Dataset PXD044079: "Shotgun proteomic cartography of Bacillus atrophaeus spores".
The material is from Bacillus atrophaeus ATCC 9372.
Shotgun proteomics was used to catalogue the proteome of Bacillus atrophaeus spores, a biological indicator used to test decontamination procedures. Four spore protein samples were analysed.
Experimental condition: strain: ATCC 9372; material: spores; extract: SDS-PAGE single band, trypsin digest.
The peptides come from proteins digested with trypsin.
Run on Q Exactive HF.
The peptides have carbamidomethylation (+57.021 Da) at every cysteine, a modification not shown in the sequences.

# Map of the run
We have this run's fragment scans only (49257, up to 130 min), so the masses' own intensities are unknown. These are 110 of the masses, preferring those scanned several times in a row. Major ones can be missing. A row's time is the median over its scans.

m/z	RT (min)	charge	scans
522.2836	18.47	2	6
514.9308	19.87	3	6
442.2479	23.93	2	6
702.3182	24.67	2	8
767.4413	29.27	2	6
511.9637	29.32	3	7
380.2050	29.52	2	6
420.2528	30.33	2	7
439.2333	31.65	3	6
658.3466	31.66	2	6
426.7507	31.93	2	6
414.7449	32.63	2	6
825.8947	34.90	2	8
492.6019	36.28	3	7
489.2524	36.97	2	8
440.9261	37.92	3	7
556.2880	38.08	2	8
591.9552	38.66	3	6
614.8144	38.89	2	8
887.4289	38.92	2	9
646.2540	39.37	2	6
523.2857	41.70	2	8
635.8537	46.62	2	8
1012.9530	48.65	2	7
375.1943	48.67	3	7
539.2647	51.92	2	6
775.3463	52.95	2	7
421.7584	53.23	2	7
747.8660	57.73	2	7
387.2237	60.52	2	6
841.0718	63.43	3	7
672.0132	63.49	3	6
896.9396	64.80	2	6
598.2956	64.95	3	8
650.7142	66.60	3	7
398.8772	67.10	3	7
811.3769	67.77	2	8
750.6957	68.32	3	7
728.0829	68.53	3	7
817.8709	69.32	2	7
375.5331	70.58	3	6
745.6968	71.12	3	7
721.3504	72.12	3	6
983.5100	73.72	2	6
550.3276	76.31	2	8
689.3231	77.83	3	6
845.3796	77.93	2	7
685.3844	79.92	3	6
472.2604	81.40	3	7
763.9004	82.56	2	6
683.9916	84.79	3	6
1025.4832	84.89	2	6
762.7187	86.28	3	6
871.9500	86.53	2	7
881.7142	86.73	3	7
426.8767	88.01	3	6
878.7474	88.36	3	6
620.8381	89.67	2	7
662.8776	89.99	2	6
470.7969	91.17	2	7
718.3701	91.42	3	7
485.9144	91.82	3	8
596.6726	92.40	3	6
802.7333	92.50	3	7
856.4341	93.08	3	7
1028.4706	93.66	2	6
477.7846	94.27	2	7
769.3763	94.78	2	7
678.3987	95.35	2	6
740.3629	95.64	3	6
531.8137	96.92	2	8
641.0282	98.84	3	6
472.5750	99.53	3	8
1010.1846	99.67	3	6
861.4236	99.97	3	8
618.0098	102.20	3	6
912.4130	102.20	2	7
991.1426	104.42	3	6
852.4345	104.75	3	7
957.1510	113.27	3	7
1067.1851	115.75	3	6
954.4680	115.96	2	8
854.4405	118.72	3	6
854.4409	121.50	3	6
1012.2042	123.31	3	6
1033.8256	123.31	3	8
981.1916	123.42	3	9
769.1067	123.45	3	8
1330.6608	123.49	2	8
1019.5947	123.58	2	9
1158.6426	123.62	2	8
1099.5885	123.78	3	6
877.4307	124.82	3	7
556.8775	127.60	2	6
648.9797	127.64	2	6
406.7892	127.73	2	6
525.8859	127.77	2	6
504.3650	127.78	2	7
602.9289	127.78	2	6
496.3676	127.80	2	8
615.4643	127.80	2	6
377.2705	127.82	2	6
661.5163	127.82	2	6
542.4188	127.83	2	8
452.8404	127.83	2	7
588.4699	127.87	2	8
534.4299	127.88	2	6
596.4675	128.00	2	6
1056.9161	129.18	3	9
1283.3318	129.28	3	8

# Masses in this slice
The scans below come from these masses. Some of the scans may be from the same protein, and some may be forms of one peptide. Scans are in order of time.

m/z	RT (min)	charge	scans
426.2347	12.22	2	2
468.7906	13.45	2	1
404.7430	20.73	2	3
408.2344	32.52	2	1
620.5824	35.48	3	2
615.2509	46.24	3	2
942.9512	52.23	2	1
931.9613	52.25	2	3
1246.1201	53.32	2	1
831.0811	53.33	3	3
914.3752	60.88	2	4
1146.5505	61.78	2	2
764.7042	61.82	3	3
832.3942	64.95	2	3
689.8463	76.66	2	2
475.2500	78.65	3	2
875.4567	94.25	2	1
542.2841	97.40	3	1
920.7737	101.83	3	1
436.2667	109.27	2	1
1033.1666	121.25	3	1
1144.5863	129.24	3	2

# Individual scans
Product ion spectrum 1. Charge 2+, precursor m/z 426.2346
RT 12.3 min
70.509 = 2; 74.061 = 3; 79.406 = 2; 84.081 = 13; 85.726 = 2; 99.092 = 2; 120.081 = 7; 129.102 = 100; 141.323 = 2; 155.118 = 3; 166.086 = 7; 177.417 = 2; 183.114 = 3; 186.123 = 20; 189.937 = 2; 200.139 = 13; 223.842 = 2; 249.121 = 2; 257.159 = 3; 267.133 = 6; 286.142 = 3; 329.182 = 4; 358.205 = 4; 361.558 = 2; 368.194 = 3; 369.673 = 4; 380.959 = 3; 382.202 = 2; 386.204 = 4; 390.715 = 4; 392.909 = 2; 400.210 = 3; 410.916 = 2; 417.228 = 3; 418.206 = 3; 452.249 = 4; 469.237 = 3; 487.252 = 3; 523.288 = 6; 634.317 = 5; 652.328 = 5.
Candidate peptides:
#1 AKEAGKTF | confident
Source protein: FMN dependent NADH:quinone oxidoreductase (azoR, A0ABM5M1B0)
Peaks accounted for: 74.061 is Imm-T; 84.081 is Imm-K-NH3; 120.081 is Imm-F; 166.086 is y1; 183.114 is b2-NH3; 200.139 is b2; 249.121 is y2-H2O; 257.159 is internal-AGK; 267.133 is y2; 329.182 is b3; 358.205 is internal-AGKT; 386.204 is internal-KEAG; 390.715 is y7++; 417.228 is parent-H2O++; 452.249 is y4; 523.288 is y5; 634.317 is y6-H2O; 652.328 is y6

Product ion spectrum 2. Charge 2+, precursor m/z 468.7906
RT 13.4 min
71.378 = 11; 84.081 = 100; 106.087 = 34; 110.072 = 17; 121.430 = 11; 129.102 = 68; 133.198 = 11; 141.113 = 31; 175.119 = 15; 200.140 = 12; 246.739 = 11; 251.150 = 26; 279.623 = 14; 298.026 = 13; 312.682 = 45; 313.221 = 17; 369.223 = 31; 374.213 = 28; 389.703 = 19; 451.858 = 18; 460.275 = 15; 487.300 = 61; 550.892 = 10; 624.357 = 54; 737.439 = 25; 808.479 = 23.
Candidate peptides:
#1 KALHIQAR | confident
Source protein: FMN dependent NADH:quinone oxidoreductase (azoR, A0ABM5M1B0)
Peaks accounted for: 84.081 is Imm-K-NH3; 110.072 is Imm-H; 175.119 is y1; 200.140 is b2; 251.150 is internal-LH; 312.682 is y5++; 313.221 is b3; 369.223 is y6++; 374.213 is y3; 460.275 is parent-NH3++; 487.300 is y4; 624.357 is y5; 737.439 is y6; 808.479 is y7

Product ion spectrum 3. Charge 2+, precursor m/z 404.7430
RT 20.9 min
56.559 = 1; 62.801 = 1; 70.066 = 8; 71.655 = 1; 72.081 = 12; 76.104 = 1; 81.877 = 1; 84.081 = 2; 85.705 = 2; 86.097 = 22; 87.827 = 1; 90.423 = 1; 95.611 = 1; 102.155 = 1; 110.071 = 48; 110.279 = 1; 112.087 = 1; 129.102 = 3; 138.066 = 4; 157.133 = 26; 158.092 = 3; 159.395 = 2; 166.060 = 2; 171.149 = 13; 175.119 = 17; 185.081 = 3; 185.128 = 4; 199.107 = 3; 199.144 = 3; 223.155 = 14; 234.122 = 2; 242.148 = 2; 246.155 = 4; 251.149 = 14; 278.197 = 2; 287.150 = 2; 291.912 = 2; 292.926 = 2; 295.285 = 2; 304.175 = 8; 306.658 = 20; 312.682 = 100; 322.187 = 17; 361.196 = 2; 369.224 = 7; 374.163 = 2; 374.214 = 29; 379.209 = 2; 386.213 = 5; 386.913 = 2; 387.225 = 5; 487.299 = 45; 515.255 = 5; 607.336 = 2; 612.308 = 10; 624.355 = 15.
Against scan 2, this peptide measures about 128.10 Da lighter. Shared peaks include that scan's y1, y3, y4, y5, y5++ and y6++. Shifted by that mass: that scan's b3 to 185.128 (b2 here).
Candidate peptides:
#1 ALHIQAR | confident
Source protein: FMN dependent NADH:quinone oxidoreductase (azoR, A0ABM5M1B0)
Peaks accounted for: 86.097 is Imm-L/I; 110.071 is Imm-H; 112.087 is Imm-R-NH3; 157.133 is a2; 158.092 is y1-NH3; 175.119 is y1; 185.128 is b2; 223.155 is internal-LH-CO; 242.148 is internal-IQ; 246.155 is y2; 251.149 is internal-LH; 304.175 is b3-H2O; 312.682 is y5++; 322.187 is b3; 369.224 is y6++; 374.214 is y3; 379.209 is internal-HIQ; 487.299 is y4; 607.336 is y5-NH3; 624.355 is y5

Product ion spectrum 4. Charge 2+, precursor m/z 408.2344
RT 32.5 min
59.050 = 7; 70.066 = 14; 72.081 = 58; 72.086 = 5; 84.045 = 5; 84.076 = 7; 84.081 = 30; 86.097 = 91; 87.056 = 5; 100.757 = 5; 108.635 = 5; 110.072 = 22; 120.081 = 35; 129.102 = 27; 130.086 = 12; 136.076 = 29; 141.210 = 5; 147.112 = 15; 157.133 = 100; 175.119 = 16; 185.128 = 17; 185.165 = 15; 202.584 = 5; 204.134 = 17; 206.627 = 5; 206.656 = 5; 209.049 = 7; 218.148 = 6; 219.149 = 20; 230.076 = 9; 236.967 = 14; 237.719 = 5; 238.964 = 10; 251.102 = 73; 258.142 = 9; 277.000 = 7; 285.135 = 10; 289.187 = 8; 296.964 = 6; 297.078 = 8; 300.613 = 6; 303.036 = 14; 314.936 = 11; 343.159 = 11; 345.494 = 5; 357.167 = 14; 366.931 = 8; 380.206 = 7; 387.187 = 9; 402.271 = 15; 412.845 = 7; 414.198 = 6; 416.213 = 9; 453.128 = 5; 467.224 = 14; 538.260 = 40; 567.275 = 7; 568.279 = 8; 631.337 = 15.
Candidate peptides:
#1 AINDIAAK | confident
Source protein: Glycolate oxidase subunit (BATR1942_12100, A0ABM5LZQ0)
Peaks accounted for: 84.081 is Imm-K-NH3; 86.097 is Imm-L/I; 87.056 is Imm-N; 129.102 is y1-H2O; 130.086 is y1-NH3; 147.112 is y1; 157.133 is a2; 185.128 is b2; 218.148 is y2; 289.187 is y3; 343.159 is internal-IND; 402.271 is y4; 414.198 is b4; 631.337 is y6

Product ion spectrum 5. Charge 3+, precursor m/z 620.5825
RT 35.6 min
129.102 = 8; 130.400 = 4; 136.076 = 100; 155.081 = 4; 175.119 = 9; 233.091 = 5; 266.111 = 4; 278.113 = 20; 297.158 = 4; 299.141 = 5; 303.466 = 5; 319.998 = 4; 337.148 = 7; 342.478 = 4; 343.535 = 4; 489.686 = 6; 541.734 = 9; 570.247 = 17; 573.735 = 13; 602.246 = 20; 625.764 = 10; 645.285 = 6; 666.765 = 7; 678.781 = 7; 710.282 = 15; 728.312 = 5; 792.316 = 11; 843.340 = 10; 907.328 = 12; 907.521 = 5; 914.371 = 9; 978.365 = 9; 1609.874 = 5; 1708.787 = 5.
Candidate peptides:
#1 GGYYSEGPAADM[Oxidation]EM[Oxidation]GHR | confident
Source protein: FMN dependent NADH:quinone oxidoreductase (azoR, A0ABM5M1B0)
Peaks accounted for: 136.076 is Imm-Y; 155.081 is internal-GP; 175.119 is y1; 278.113 is b3; 489.686 is y8++; 541.734 is y10-CH4SO++; 570.247 is y11-CH4SO++; 573.735 is y10++; 602.246 is y11++; 645.285 is y5; 666.765 is y12++; 710.282 is y13++; 728.312 is y6-CH4SO; 792.316 is y6; 843.340 is y7-CH4SO; 907.328 is y7; 914.371 is y8-CH4SO; 978.365 is y8

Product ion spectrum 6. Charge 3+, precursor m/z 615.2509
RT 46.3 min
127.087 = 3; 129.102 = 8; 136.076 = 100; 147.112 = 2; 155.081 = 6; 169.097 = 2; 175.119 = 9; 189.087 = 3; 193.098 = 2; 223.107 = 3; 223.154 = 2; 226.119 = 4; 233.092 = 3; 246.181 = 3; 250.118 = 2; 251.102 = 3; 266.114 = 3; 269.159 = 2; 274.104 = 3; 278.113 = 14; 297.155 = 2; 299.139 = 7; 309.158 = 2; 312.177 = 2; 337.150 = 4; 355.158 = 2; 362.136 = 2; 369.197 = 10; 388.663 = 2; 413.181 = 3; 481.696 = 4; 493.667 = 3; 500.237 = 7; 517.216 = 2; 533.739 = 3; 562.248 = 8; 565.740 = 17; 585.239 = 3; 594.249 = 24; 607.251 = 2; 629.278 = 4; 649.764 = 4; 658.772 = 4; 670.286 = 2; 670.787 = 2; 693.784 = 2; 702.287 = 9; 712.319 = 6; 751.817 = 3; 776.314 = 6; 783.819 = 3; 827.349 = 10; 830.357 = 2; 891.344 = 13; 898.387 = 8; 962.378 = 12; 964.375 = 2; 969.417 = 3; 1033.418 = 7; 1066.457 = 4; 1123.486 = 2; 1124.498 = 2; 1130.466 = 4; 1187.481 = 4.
Compared with scan 5, the neutral mass is about 15.99 Da lighter. Shared peaks include that scan's b3 and y1. Shifted by that mass, divided by the ion's charge: that scan's y5 to 629.278, y6 to 776.314, y7 to 891.344, y8 to 962.378, y8++ to 481.696.
Candidate peptides:
#1 GGYYSEGPAADM[Oxidation]EMGHR | confident
Source protein: FMN dependent NADH:quinone oxidoreductase (azoR, A0ABM5M1B0)
Peaks accounted for: 127.087 is internal-GP-CO; 136.076 is Imm-Y; 155.081 is internal-GP; 169.097 is internal-PA; 175.119 is y1; 223.107 is internal-YS-CO; 226.119 is internal-GPA; 233.092 is internal-YS-H2O; 250.118 is a3; 251.102 is internal-YS; 274.104 is internal-SEG; 278.113 is b3; 297.155 is internal-GPAA; 312.177 is y2; 355.158 is internal-EGPA; 369.197 is y3; 388.663 is y6++; 481.696 is y8++; 500.237 is y4; 517.216 is y9++; 533.739 is y10-CH4SO++; 562.248 is y11-CH4SO++; 565.740 is y10++; 585.239 is y11-H2O++; 594.249 is y11++; 629.278 is y5; 649.764 is y12-H2O++; 658.772 is y12++; 670.286 is y13-CH4SO++; 670.787 is y13-CH4SO++ M+1; 693.784 is y13-NH3++; 702.287 is y13++; 712.319 is y6-CH4SO; 751.817 is y14-CH4SO++; 776.314 is y6; 783.819 is y14++; 827.349 is y7-CH4SO; 891.344 is y7; 898.387 is y8-CH4SO; 962.378 is y8; 969.417 is y9-CH4SO; 1033.418 is y9; 1130.466 is y10; 1187.481 is y11

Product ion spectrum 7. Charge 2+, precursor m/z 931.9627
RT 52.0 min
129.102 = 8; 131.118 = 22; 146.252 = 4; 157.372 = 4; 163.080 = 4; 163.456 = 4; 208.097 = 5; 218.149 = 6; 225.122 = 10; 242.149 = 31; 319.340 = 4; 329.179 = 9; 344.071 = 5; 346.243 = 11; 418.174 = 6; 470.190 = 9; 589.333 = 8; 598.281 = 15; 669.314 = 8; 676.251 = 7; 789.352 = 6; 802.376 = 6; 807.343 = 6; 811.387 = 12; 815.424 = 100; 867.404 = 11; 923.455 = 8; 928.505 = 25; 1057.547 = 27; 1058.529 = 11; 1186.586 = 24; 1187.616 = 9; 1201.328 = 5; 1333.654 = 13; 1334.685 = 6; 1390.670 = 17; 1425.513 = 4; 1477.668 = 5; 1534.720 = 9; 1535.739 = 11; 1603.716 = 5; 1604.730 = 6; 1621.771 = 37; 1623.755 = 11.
Candidate peptides:
#1 LQSGSGFEELPENEKAK | confident
Source protein: FMN dependent NADH:quinone oxidoreductase (azoR, A0ABM5M1B0)
Peaks accounted for: 129.102 is y1-H2O; 218.149 is y2; 225.122 is b2-NH3; 242.149 is b2; 329.179 is b3; 346.243 is y3; 470.190 is internal-PENE; 589.333 is y5; 598.281 is internal-PENEK; 669.314 is internal-PENEKA; 789.352 is b8-NH3; 802.376 is y15-H2O++; 811.387 is y15++; 815.424 is y7; 923.455 is parent-NH3++; 928.505 is y8; 1057.547 is y9; 1186.586 is y10; 1333.654 is y11; 1390.670 is y12; 1534.720 is y14; 1604.730 is y15-NH3; 1621.771 is y15

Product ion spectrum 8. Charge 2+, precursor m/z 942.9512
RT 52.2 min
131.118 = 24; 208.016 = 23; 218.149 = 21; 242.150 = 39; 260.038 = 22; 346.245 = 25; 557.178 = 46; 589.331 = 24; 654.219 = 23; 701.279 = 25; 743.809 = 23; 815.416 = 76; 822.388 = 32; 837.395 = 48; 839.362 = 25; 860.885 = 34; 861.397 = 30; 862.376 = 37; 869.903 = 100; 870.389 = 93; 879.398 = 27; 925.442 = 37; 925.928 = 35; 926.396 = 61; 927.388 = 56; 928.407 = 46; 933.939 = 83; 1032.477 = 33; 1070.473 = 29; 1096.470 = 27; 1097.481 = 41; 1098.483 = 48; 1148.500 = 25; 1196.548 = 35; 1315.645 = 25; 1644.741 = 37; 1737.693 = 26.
Candidate peptides:
#1 LQSGSGFEELPENEKAK, carrying a sodium ion in place of a proton (+21.982 Da) at an undetermined site | possible
Source protein: FMN dependent NADH:quinone oxidoreductase (azoR, A0ABM5M1B0), if the peptide is right
Peaks accounted for: 218.149 is y2; 242.150 is b2; 346.245 is y3; 589.331 is y5; 815.416 is y7; 822.388 is y15++; 860.885 is b16-H2O++; 861.397 is b16-NH3++; 869.903 is b16++; 933.939 is parent-H2O++; 1070.473 is b10

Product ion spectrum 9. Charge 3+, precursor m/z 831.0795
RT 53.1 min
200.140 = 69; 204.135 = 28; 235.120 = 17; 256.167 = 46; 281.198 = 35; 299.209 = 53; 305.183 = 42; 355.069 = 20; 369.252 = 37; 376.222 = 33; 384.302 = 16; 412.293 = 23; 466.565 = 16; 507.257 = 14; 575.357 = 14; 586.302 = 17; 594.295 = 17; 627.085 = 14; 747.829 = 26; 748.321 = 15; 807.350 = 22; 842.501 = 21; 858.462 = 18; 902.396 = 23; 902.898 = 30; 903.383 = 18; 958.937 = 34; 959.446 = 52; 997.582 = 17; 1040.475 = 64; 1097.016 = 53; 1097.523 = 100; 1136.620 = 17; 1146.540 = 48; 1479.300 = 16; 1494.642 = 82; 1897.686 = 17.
Candidate peptides:
#1 AKVLYITAHPHDEATSYSMATGK | confident
Source protein: FMN dependent NADH:quinone oxidoreductase (azoR, A0ABM5M1B0)
Peaks accounted for: 200.140 is b2; 204.135 is y2; 235.120 is internal-HP; 281.198 is b3-H2O; 299.209 is b3; 305.183 is y3; 376.222 is y4; 412.293 is b4; 507.257 is y5; 575.357 is b5; 594.295 is y6; 747.829 is y14++; 807.350 is y15-H2O++; 842.501 is b8-H2O; 902.396 is y17++; 902.898 is y17++ M+1; 958.937 is y18++; 959.446 is y18++ M+1; 997.582 is b9; 1040.475 is y19++; 1097.016 is y20++; 1097.523 is y20++ M+1; 1146.540 is y21++; 1494.642 is y14

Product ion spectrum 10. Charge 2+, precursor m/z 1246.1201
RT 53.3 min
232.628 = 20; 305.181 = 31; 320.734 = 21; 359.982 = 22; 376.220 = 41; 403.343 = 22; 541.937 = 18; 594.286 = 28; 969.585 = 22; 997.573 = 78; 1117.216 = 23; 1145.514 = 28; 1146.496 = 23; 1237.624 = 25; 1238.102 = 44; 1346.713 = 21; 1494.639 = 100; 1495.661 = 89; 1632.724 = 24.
The same neutral mass as scan 9, in a different charge state and at about the same time. Recurring here: scan 9's b9, y3, y4, y6 and y14.
Candidate peptides:
#1 AKVLYITAHPHDEATSYSMATGK | possible
Source protein: FMN dependent NADH:quinone oxidoreductase (azoR, A0ABM5M1B0), if the peptide is right
Peaks accounted for: 305.181 is y3; 376.220 is y4; 594.286 is y6; 969.585 is a9; 997.573 is b9; 1145.514 is y11; 1237.624 is parent-NH3++; 1346.713 is b12; 1494.639 is y14

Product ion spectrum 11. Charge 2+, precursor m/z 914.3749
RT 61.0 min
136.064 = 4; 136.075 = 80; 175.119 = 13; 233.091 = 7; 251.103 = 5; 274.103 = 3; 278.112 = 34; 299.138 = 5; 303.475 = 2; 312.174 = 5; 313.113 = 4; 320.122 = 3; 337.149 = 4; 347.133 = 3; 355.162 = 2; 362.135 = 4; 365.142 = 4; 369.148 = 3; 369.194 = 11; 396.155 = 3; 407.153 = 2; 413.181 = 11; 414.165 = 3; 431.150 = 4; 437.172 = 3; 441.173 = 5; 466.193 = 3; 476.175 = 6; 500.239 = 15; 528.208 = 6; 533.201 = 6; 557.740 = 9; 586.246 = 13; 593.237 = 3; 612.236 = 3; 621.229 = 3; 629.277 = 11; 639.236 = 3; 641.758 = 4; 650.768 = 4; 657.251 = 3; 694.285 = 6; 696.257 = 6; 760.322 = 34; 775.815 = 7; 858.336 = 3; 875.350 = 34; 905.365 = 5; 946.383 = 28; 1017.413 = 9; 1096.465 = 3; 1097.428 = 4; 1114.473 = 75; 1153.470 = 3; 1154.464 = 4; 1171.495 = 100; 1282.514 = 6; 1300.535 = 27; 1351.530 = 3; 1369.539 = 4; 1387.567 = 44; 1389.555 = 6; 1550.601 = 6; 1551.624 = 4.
Relative to scan 6, this peptide measures about 16.00 Da lighter. Shared peaks include that scan's b3, y1, y2, y3, y4 and y5. Shifted by that mass: that scan's y6 to 760.322, y7 to 875.350, y8 to 946.383, y9 to 1017.413, y10 to 1114.473.
Candidate peptides:
#1 GGYYSEGPAADMEMGHR | confident
Source protein: FMN dependent NADH:quinone oxidoreductase (azoR, A0ABM5M1B0)
Peaks accounted for: 136.075 is Imm-Y; 175.119 is y1; 233.091 is internal-YS-H2O; 251.103 is internal-YS; 274.103 is internal-SEG; 278.112 is b3; 312.174 is y2; 355.162 is internal-EGPA; 369.194 is y3; 396.155 is internal-YYS-H2O; 413.181 is a4; 414.165 is internal-YYS; 441.173 is b4; 500.239 is y4; 528.208 is b5; 557.740 is y10++; 586.246 is y11++; 629.277 is y5; 639.236 is b6-H2O; 641.758 is y12-H2O++; 650.768 is y12++; 657.251 is b6; 694.285 is y13++; 696.257 is b7-H2O; 760.322 is y6; 775.815 is y14++; 858.336 is y7-NH3; 875.350 is y7; 905.365 is parent-H2O++; 946.383 is y8; 1017.413 is y9; 1096.465 is y10-H2O; 1114.473 is y10; 1153.470 is y11-H2O; 1154.464 is y11-NH3; 1171.495 is y11; 1282.514 is y12-H2O; 1300.535 is y12; 1369.539 is y13-H2O; 1387.567 is y13

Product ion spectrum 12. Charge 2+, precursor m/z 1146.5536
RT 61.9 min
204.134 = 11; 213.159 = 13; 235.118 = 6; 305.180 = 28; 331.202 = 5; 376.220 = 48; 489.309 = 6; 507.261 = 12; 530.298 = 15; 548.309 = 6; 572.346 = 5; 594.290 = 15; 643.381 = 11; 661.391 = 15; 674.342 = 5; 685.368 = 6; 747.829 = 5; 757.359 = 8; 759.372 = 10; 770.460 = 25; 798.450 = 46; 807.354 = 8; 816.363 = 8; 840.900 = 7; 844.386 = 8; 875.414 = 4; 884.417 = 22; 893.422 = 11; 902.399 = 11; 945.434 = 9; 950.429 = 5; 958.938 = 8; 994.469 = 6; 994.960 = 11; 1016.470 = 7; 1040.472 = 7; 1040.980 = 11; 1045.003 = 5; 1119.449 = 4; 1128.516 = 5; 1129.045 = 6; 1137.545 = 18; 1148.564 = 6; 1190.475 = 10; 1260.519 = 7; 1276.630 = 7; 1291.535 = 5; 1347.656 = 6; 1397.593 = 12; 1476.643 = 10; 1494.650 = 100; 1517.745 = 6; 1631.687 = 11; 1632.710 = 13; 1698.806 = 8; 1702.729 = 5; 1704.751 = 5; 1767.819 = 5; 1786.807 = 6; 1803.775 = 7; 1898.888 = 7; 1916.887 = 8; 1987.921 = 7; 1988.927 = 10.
Relative to scan 9, this peptide measures about 199.12 Da lighter. Recurring here: scan 9's y2, y3, y5, y6, y14, y14++, y17++ and y19++. Moved by the same mass: that scan's b9 to 798.450 (b7 here).
Candidate peptides:
#1 VLYITAHPHDEATSYSMATGK | confident
Source protein: FMN dependent NADH:quinone oxidoreductase (azoR, A0ABM5M1B0)
Peaks accounted for: 204.134 is y2; 213.159 is b2; 235.118 is internal-HP; 305.180 is y3; 376.220 is b3; 489.309 is b4; 507.261 is y5; 572.346 is b5-H2O; 594.290 is y6; 643.381 is b6-H2O; 661.391 is b6; 674.342 is b12++; 747.829 is y14++; 757.359 is y7; 759.372 is b14-H2O++; 770.460 is a7; 798.450 is b7; 807.354 is y15-H2O++; 816.363 is y15++; 840.900 is b15-H2O++; 844.386 is y8; 884.417 is b16-H2O++; 893.422 is b16++; 902.399 is y17++; 945.434 is y9; 950.429 is y18-NH3++; 958.938 is b17++; 994.469 is b18++; 1016.470 is y10; 1040.472 is y19++; 1040.980 is y19++ M+1; 1045.003 is b19++; 1137.545 is parent-H2O++; 1260.519 is y12; 1276.630 is b11; 1347.656 is b12; 1397.593 is y13; 1476.643 is y14-H2O; 1494.650 is y14; 1517.745 is b14-H2O; 1631.687 is y15; 1698.806 is b15; 1702.729 is y16; 1767.819 is b16-H2O; 1803.775 is y17; 1898.888 is b17-H2O; 1916.887 is b17; 1987.921 is b18; 1988.927 is b18 M+1

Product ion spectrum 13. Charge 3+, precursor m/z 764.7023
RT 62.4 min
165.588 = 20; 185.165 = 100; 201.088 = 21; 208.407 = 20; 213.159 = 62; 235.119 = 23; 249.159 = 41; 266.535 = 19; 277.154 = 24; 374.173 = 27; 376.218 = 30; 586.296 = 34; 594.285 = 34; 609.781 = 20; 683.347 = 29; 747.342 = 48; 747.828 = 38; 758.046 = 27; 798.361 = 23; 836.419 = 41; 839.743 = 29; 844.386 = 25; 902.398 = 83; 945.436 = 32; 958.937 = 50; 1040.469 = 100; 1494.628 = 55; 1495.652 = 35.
The same neutral mass as scan 12, in a different charge state. The peaks in common include that scan's b17++, y6, y8, y9, y14, y14++, y17++ and y19++.
Candidate peptides:
#1 VLYITAHPHDEATSYSMATGK | probable
Source protein: FMN dependent NADH:quinone oxidoreductase (azoR, A0ABM5M1B0)
Peaks accounted for: 185.165 is a2; 201.088 is internal-EA; 213.159 is b2; 235.119 is internal-HP; 249.159 is internal-LY-CO; 277.154 is internal-LY; 376.218 is b3; 594.285 is y6; 747.828 is y14++; 844.386 is y8; 902.398 is y17++; 945.436 is y9; 958.937 is b17++; 1040.469 is y19++; 1494.628 is y14

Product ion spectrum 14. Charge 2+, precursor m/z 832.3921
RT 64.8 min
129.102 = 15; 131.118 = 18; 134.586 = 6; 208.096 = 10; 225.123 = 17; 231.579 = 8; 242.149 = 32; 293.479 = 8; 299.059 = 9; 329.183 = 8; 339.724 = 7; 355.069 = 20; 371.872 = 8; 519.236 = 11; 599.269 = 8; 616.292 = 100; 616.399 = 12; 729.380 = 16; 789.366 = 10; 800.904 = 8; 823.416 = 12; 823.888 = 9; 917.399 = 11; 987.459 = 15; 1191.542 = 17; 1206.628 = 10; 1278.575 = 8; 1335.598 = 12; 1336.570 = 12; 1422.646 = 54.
Relative to scan 7, this peptide measures about 199.14 Da lighter. The peaks in common include that scan's b2 and b3. Moved by the same mass: scan 7's y7 to 616.292 (y5 here), y8 to 729.380 (y6 here), y10 to 987.459 (y8 here), y12 to 1191.542 (y10 here), y14 to 1335.598 (y12 here).
Candidate peptides:
#1 LQSGSGFEELPENEK | confident
Source protein: FMN dependent NADH:quinone oxidoreductase (azoR, A0ABM5M1B0)
Peaks accounted for: 129.102 is y1-H2O; 225.123 is b2-NH3; 242.149 is b2; 329.183 is b3; 519.236 is y4; 599.269 is y5-NH3; 616.292 is y5; 729.380 is y6; 823.888 is parent-NH3++; 917.399 is b9-H2O; 987.459 is y8; 1191.542 is y10; 1278.575 is y11; 1335.598 is y12; 1422.646 is y13

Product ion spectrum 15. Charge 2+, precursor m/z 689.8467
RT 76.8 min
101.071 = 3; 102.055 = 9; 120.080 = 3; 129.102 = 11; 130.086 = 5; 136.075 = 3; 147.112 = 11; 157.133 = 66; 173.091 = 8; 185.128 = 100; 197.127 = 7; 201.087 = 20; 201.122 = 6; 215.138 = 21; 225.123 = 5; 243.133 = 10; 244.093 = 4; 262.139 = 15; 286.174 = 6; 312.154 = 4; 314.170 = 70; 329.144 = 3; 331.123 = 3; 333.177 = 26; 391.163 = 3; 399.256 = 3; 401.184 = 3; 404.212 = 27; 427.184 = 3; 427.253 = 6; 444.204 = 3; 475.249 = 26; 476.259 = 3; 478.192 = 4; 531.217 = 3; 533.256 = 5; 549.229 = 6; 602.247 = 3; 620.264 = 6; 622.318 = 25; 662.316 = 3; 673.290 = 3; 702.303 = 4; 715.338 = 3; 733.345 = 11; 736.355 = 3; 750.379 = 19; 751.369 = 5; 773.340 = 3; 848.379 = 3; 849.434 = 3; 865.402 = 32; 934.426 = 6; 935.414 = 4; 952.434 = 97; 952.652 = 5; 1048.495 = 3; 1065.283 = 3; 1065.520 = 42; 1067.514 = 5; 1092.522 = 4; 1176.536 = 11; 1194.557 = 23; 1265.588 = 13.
Candidate peptides:
#1 LAELSDQFAAADK | confident
Source protein: FMN dependent NADH:quinone oxidoreductase (azoR, A0ABM5M1B0)
Peaks accounted for: 101.071 is Imm-Q; 102.055 is Imm-E; 120.080 is Imm-F; 129.102 is y1-H2O; 130.086 is y1-NH3; 147.112 is y1; 157.133 is a2; 173.091 is internal-AE-CO; 185.128 is b2; 201.087 is internal-AE; 201.122 is internal-LS; 215.138 is internal-EL-CO; 225.123 is internal-EL-H2O; 243.133 is internal-EL; 244.093 is internal-DQ; 262.139 is y2; 286.174 is a3; 314.170 is b3; 329.144 is internal-AAAD; 331.123 is internal-SDQ; 333.177 is y3; 391.163 is internal-DQF; 399.256 is a4; 404.212 is y4; 427.253 is b4; 444.204 is internal-LSDQ; 475.249 is y5; 478.192 is internal-SDQF; 622.318 is y6; 733.345 is y7-NH3; 750.379 is y7; 848.379 is y8-NH3; 865.402 is y8; 934.426 is y9-H2O; 935.414 is y9-NH3; 952.434 is y9; 1048.495 is y10-NH3; 1065.520 is y10; 1194.557 is y11; 1265.588 is y12

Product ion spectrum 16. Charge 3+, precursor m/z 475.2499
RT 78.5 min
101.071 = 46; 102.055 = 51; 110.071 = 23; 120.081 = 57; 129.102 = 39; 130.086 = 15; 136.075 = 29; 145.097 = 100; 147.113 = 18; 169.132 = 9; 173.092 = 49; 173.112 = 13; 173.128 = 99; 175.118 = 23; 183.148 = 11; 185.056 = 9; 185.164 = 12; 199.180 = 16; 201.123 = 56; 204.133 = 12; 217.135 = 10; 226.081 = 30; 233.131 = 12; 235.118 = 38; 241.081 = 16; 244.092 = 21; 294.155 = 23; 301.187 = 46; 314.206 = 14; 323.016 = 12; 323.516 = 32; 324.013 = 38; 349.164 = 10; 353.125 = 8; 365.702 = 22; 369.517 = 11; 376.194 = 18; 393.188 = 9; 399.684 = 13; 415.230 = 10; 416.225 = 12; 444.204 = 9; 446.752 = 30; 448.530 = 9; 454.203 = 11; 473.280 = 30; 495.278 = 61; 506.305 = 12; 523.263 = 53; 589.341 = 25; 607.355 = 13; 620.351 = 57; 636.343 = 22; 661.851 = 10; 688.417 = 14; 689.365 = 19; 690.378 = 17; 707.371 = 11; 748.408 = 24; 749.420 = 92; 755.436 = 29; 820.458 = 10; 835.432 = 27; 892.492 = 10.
Candidate peptides:
#1 TAFDPHNILNPGK | confident
Source protein: Glycolate oxidase subunit (BATR1942_12100, A0ABM5LZQ0)
Peaks accounted for: 110.071 is Imm-H; 120.081 is Imm-F; 129.102 is y1-H2O; 130.086 is y1-NH3; 145.097 is a2; 147.113 is y1; 173.092 is b2; 204.133 is y2; 301.187 is y3; 349.164 is internal-PHN; 415.230 is y4; 446.752 is y8++; 495.278 is y9++; 661.851 is y12++; 755.436 is y7; 892.492 is y8
Another precursor seems to contribute: TVLIFGGSR, charge 2, m/z 475.28; its peaks: 175.118 is y1; 201.123 is b2; 314.206 is b3; 376.194 is y4; 523.263 is y5; 636.343 is y6

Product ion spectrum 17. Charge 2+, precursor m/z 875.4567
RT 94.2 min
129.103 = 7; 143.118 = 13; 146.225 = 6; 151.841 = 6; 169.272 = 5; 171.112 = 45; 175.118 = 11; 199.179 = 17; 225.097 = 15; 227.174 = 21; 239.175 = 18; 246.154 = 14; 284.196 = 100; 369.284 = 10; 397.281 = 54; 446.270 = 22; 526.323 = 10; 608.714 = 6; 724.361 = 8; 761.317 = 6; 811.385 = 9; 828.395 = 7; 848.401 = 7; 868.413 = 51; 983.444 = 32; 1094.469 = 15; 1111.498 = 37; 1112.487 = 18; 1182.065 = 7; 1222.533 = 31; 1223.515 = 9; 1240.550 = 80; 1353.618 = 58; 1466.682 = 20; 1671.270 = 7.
Candidate peptides:
#1 AVLLIEQDGSYDTVAR | confident
Source protein: Glycolate oxidase subunit (BATR1942_12100, A0ABM5LZQ0)
Peaks accounted for: 143.118 is a2; 171.112 is b2; 175.118 is y1; 199.179 is internal-LL-CO; 227.174 is internal-LL; 246.154 is y2; 284.196 is b3; 369.284 is a4; 397.281 is b4; 446.270 is y4; 724.361 is y6; 811.385 is y7; 868.413 is y8; 983.444 is y9; 1094.469 is y10-NH3; 1111.498 is y10; 1222.533 is y11-H2O; 1223.515 is y11-NH3; 1240.550 is y11; 1353.618 is y12

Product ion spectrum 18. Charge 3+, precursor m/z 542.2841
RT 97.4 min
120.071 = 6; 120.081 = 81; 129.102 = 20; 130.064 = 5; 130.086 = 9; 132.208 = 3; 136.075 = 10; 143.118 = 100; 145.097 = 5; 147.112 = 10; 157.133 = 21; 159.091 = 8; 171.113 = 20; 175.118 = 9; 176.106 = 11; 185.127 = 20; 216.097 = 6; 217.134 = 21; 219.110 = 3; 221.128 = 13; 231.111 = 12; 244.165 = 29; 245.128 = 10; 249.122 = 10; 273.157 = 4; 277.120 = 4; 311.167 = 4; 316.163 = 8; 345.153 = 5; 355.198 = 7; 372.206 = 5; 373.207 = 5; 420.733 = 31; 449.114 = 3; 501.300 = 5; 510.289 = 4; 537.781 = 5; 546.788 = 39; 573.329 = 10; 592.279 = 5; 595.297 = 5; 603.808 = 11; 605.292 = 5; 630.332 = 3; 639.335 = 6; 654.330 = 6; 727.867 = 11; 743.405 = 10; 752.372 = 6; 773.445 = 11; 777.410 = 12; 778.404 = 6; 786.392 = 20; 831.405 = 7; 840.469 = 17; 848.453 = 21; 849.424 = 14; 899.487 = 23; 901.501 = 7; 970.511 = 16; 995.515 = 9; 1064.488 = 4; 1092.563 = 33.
Candidate peptides:
#1 GIFTNPFAFEKEPK | confident
Source protein: tRNA-dihydrouridine synthase (BATR1942_01630, A0ABM5LUA1)
Peaks accounted for: 120.081 is Imm-F; 129.102 is y1-H2O; 130.086 is y1-NH3; 143.118 is a2; 147.112 is y1; 171.113 is b2; 216.097 is internal-TN; 217.134 is internal-PF-CO; 219.110 is internal-FA; 221.128 is internal-FT-CO; 231.111 is internal-FT-H2O; 244.165 is y2; 245.128 is internal-PF; 249.122 is internal-FT; 277.120 is internal-FE; 316.163 is internal-PFA; 355.198 is y3-H2O; 373.207 is y3; 501.300 is y4; 537.781 is y9-H2O++; 546.788 is y9++; 592.279 is internal-PFAFE; 595.297 is y10-NH3++; 603.808 is y10++; 630.332 is b6; 654.330 is y11++; 727.867 is y12++; 777.410 is y6; 831.405 is b8-NH3; 848.453 is y7; 1092.563 is y9

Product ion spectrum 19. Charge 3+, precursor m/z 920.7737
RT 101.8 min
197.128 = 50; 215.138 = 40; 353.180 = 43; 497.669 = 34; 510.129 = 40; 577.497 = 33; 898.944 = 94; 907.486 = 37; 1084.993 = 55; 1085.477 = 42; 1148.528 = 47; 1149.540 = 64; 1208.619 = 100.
Candidate peptides:
#1 LTFTEDEQPMVAHIWGDKPENFR | possible
Source protein: tRNA-dihydrouridine synthase (BATR1942_01630, A0ABM5LUA1), if the peptide is right
Peaks accounted for: 197.128 is b2-H2O; 215.138 is b2; 898.944 is y15++; 1084.993 is y18++; 1148.528 is y9; 1149.540 is y19++

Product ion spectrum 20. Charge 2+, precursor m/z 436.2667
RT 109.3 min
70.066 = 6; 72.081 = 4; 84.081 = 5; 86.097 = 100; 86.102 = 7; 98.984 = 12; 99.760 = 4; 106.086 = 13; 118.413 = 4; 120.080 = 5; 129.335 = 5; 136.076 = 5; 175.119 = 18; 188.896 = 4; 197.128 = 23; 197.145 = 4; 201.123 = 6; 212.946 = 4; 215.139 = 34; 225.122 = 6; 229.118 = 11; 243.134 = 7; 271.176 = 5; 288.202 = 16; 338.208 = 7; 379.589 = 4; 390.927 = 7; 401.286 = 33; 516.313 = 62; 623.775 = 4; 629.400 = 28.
Candidate peptides:
#1 ELLDLLR | confident
Source protein: tRNA-dihydrouridine synthase (BATR1942_01630, A0ABM5LUA1)
Peaks accounted for: 86.097 is Imm-L/I; 175.119 is y1; 201.123 is internal-LD-CO; 215.139 is a2; 225.122 is b2-H2O; 229.118 is internal-LD; 243.134 is b2; 271.176 is y2-NH3; 288.202 is y2; 338.208 is b3-H2O; 401.286 is y3; 516.313 is y4; 629.400 is y5

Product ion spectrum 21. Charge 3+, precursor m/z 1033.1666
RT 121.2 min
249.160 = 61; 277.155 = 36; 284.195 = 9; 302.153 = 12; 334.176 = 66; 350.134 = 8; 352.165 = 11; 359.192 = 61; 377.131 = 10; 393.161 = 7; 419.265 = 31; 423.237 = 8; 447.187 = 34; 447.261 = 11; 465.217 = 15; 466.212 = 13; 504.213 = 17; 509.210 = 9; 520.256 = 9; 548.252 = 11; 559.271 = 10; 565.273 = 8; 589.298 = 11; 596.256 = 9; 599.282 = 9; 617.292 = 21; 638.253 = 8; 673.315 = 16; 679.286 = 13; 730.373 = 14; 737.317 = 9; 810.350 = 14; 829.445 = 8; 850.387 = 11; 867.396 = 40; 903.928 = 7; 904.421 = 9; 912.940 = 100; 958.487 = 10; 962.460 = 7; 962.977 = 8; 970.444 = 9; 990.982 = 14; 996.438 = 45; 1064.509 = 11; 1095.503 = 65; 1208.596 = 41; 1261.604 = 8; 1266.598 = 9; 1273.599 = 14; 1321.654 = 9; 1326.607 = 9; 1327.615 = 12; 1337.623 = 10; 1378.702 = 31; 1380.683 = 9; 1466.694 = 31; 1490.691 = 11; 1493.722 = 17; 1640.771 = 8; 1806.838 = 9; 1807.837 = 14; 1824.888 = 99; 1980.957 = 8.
Candidate peptides:
#1 YIGIMMNFFGVPSFDGLIVEGHNAEPDK | confident
Source protein: FMN dependent NADH:quinone oxidoreductase (azoR, A0ABM5M1B0)
Peaks accounted for: 249.160 is a2; 277.155 is b2; 284.195 is internal-IGI; 302.153 is internal-GIM; 334.176 is b3; 350.134 is internal-SFD; 352.165 is internal-FFG; 359.192 is y3; 377.131 is internal-MMN; 393.161 is internal-MNF; 419.265 is a4; 447.187 is internal-PSFD; 447.261 is b4; 548.252 is y10++; 559.271 is y5; 617.292 is internal-PSFDGL; 673.315 is y6; 867.396 is y8; 903.928 is y17-H2O++; 904.421 is y17-NH3++; 912.940 is y17++; 962.460 is y18++; 970.444 is b8; 990.982 is y19++; 996.438 is y9; 1064.509 is y20++; 1095.503 is y10; 1208.596 is y11; 1261.604 is b23-NH3++; 1273.599 is b11; 1321.654 is y12; 1378.702 is y13; 1493.722 is y14; 1640.771 is y15; 1806.838 is y17-H2O; 1807.837 is y17-NH3; 1824.888 is y17; 1980.957 is y19

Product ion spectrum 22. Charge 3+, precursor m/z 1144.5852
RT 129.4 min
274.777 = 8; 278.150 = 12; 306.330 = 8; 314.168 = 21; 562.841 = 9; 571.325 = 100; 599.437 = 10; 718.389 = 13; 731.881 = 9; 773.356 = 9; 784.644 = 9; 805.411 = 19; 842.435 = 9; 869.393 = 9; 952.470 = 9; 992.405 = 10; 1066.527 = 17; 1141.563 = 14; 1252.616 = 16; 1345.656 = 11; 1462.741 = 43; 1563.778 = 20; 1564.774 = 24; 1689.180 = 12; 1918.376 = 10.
Candidate peptides:
#1 LAELSDQFAAADKYVFVTPLWNFSFPPVMK | probable
Source protein: FMN dependent NADH:quinone oxidoreductase (azoR, A0ABM5M1B0)
Peaks accounted for: 278.150 is y2; 314.168 is b3; 571.325 is y5; 718.389 is y6; 731.881 is y12++; 805.411 is y7; 1066.527 is y9; 1252.616 is y10; 1462.741 is y12; 1563.778 is y13; 1564.774 is y13 M+1

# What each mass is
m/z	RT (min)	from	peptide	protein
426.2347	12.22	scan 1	AKEAGKTF	azoR
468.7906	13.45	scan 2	KALHIQAR	azoR
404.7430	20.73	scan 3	ALHIQAR	azoR
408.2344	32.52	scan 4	AINDIAAK	Glycolate oxidase subunit (A0ABM5LZQ0)
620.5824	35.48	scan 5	GGYYSEGPAADM[Oxidation]EM[Oxidation]GHR	azoR
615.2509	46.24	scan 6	GGYYSEGPAADM[Oxidation]EMGHR	azoR
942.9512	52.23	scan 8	LQSGSGFEELPENEKAK with a sodium ion in place of a proton (+21.982 Da) (unlocalised) (only a guess)	azoR, if the peptide is right
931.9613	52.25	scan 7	LQSGSGFEELPENEKAK	azoR
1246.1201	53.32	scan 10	AKVLYITAHPHDEATSYSMATGK (uncertain)	azoR, if the peptide is right
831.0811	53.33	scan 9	AKVLYITAHPHDEATSYSMATGK	azoR
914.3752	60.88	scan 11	GGYYSEGPAADMEMGHR	azoR
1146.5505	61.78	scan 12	VLYITAHPHDEATSYSMATGK	azoR
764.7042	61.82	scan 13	VLYITAHPHDEATSYSMATGK	azoR
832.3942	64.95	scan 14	LQSGSGFEELPENEK	azoR
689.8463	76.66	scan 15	LAELSDQFAAADK	azoR
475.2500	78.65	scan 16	TAFDPHNILNPGK	Glycolate oxidase subunit (A0ABM5LZQ0)
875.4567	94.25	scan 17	AVLLIEQDGSYDTVAR	Glycolate oxidase subunit (A0ABM5LZQ0)
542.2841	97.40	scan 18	GIFTNPFAFEKEPK	tRNA-dihydrouridine synthase (A0ABM5LUA1)
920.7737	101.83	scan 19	LTFTEDEQPMVAHIWGDKPENFR (uncertain)	tRNA-dihydrouridine synthase (A0ABM5LUA1), if the peptide is right
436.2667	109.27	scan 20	ELLDLLR	tRNA-dihydrouridine synthase (A0ABM5LUA1)
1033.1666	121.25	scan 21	YIGIMMNFFGVPSFDGLIVEGHNAEPDK	azoR
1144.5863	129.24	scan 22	LAELSDQFAAADKYVFVTPLWNFSFPPVMK	azoR

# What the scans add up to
- Scans 1, 2, 3, 5, 6, 7, 9, 11, 12, 13, 14, 15, 21 and 22: 11 peptides of FMN dependent NADH:quinone oxidoreductase (azoR, A0ABM5M1B0). These scans cover residues 2-24, 63-79, 83-112, 140-192 and 204-211 of its 211 residues. Scans 8 and 10 may belong here too.
- Scans 4, 16 and 17: 3 peptides of Glycolate oxidase subunit (BATR1942_12100, A0ABM5LZQ0). These scans cover residues 275-290, 355-362 and 444-456 of its 470 residues.
- Scans 18 and 20: 2 peptides of tRNA-dihydrouridine synthase (BATR1942_01630, A0ABM5LUA1). These scans cover residues 234-247 and 253-259 of its 327 residues. Scan 19 may belong here too.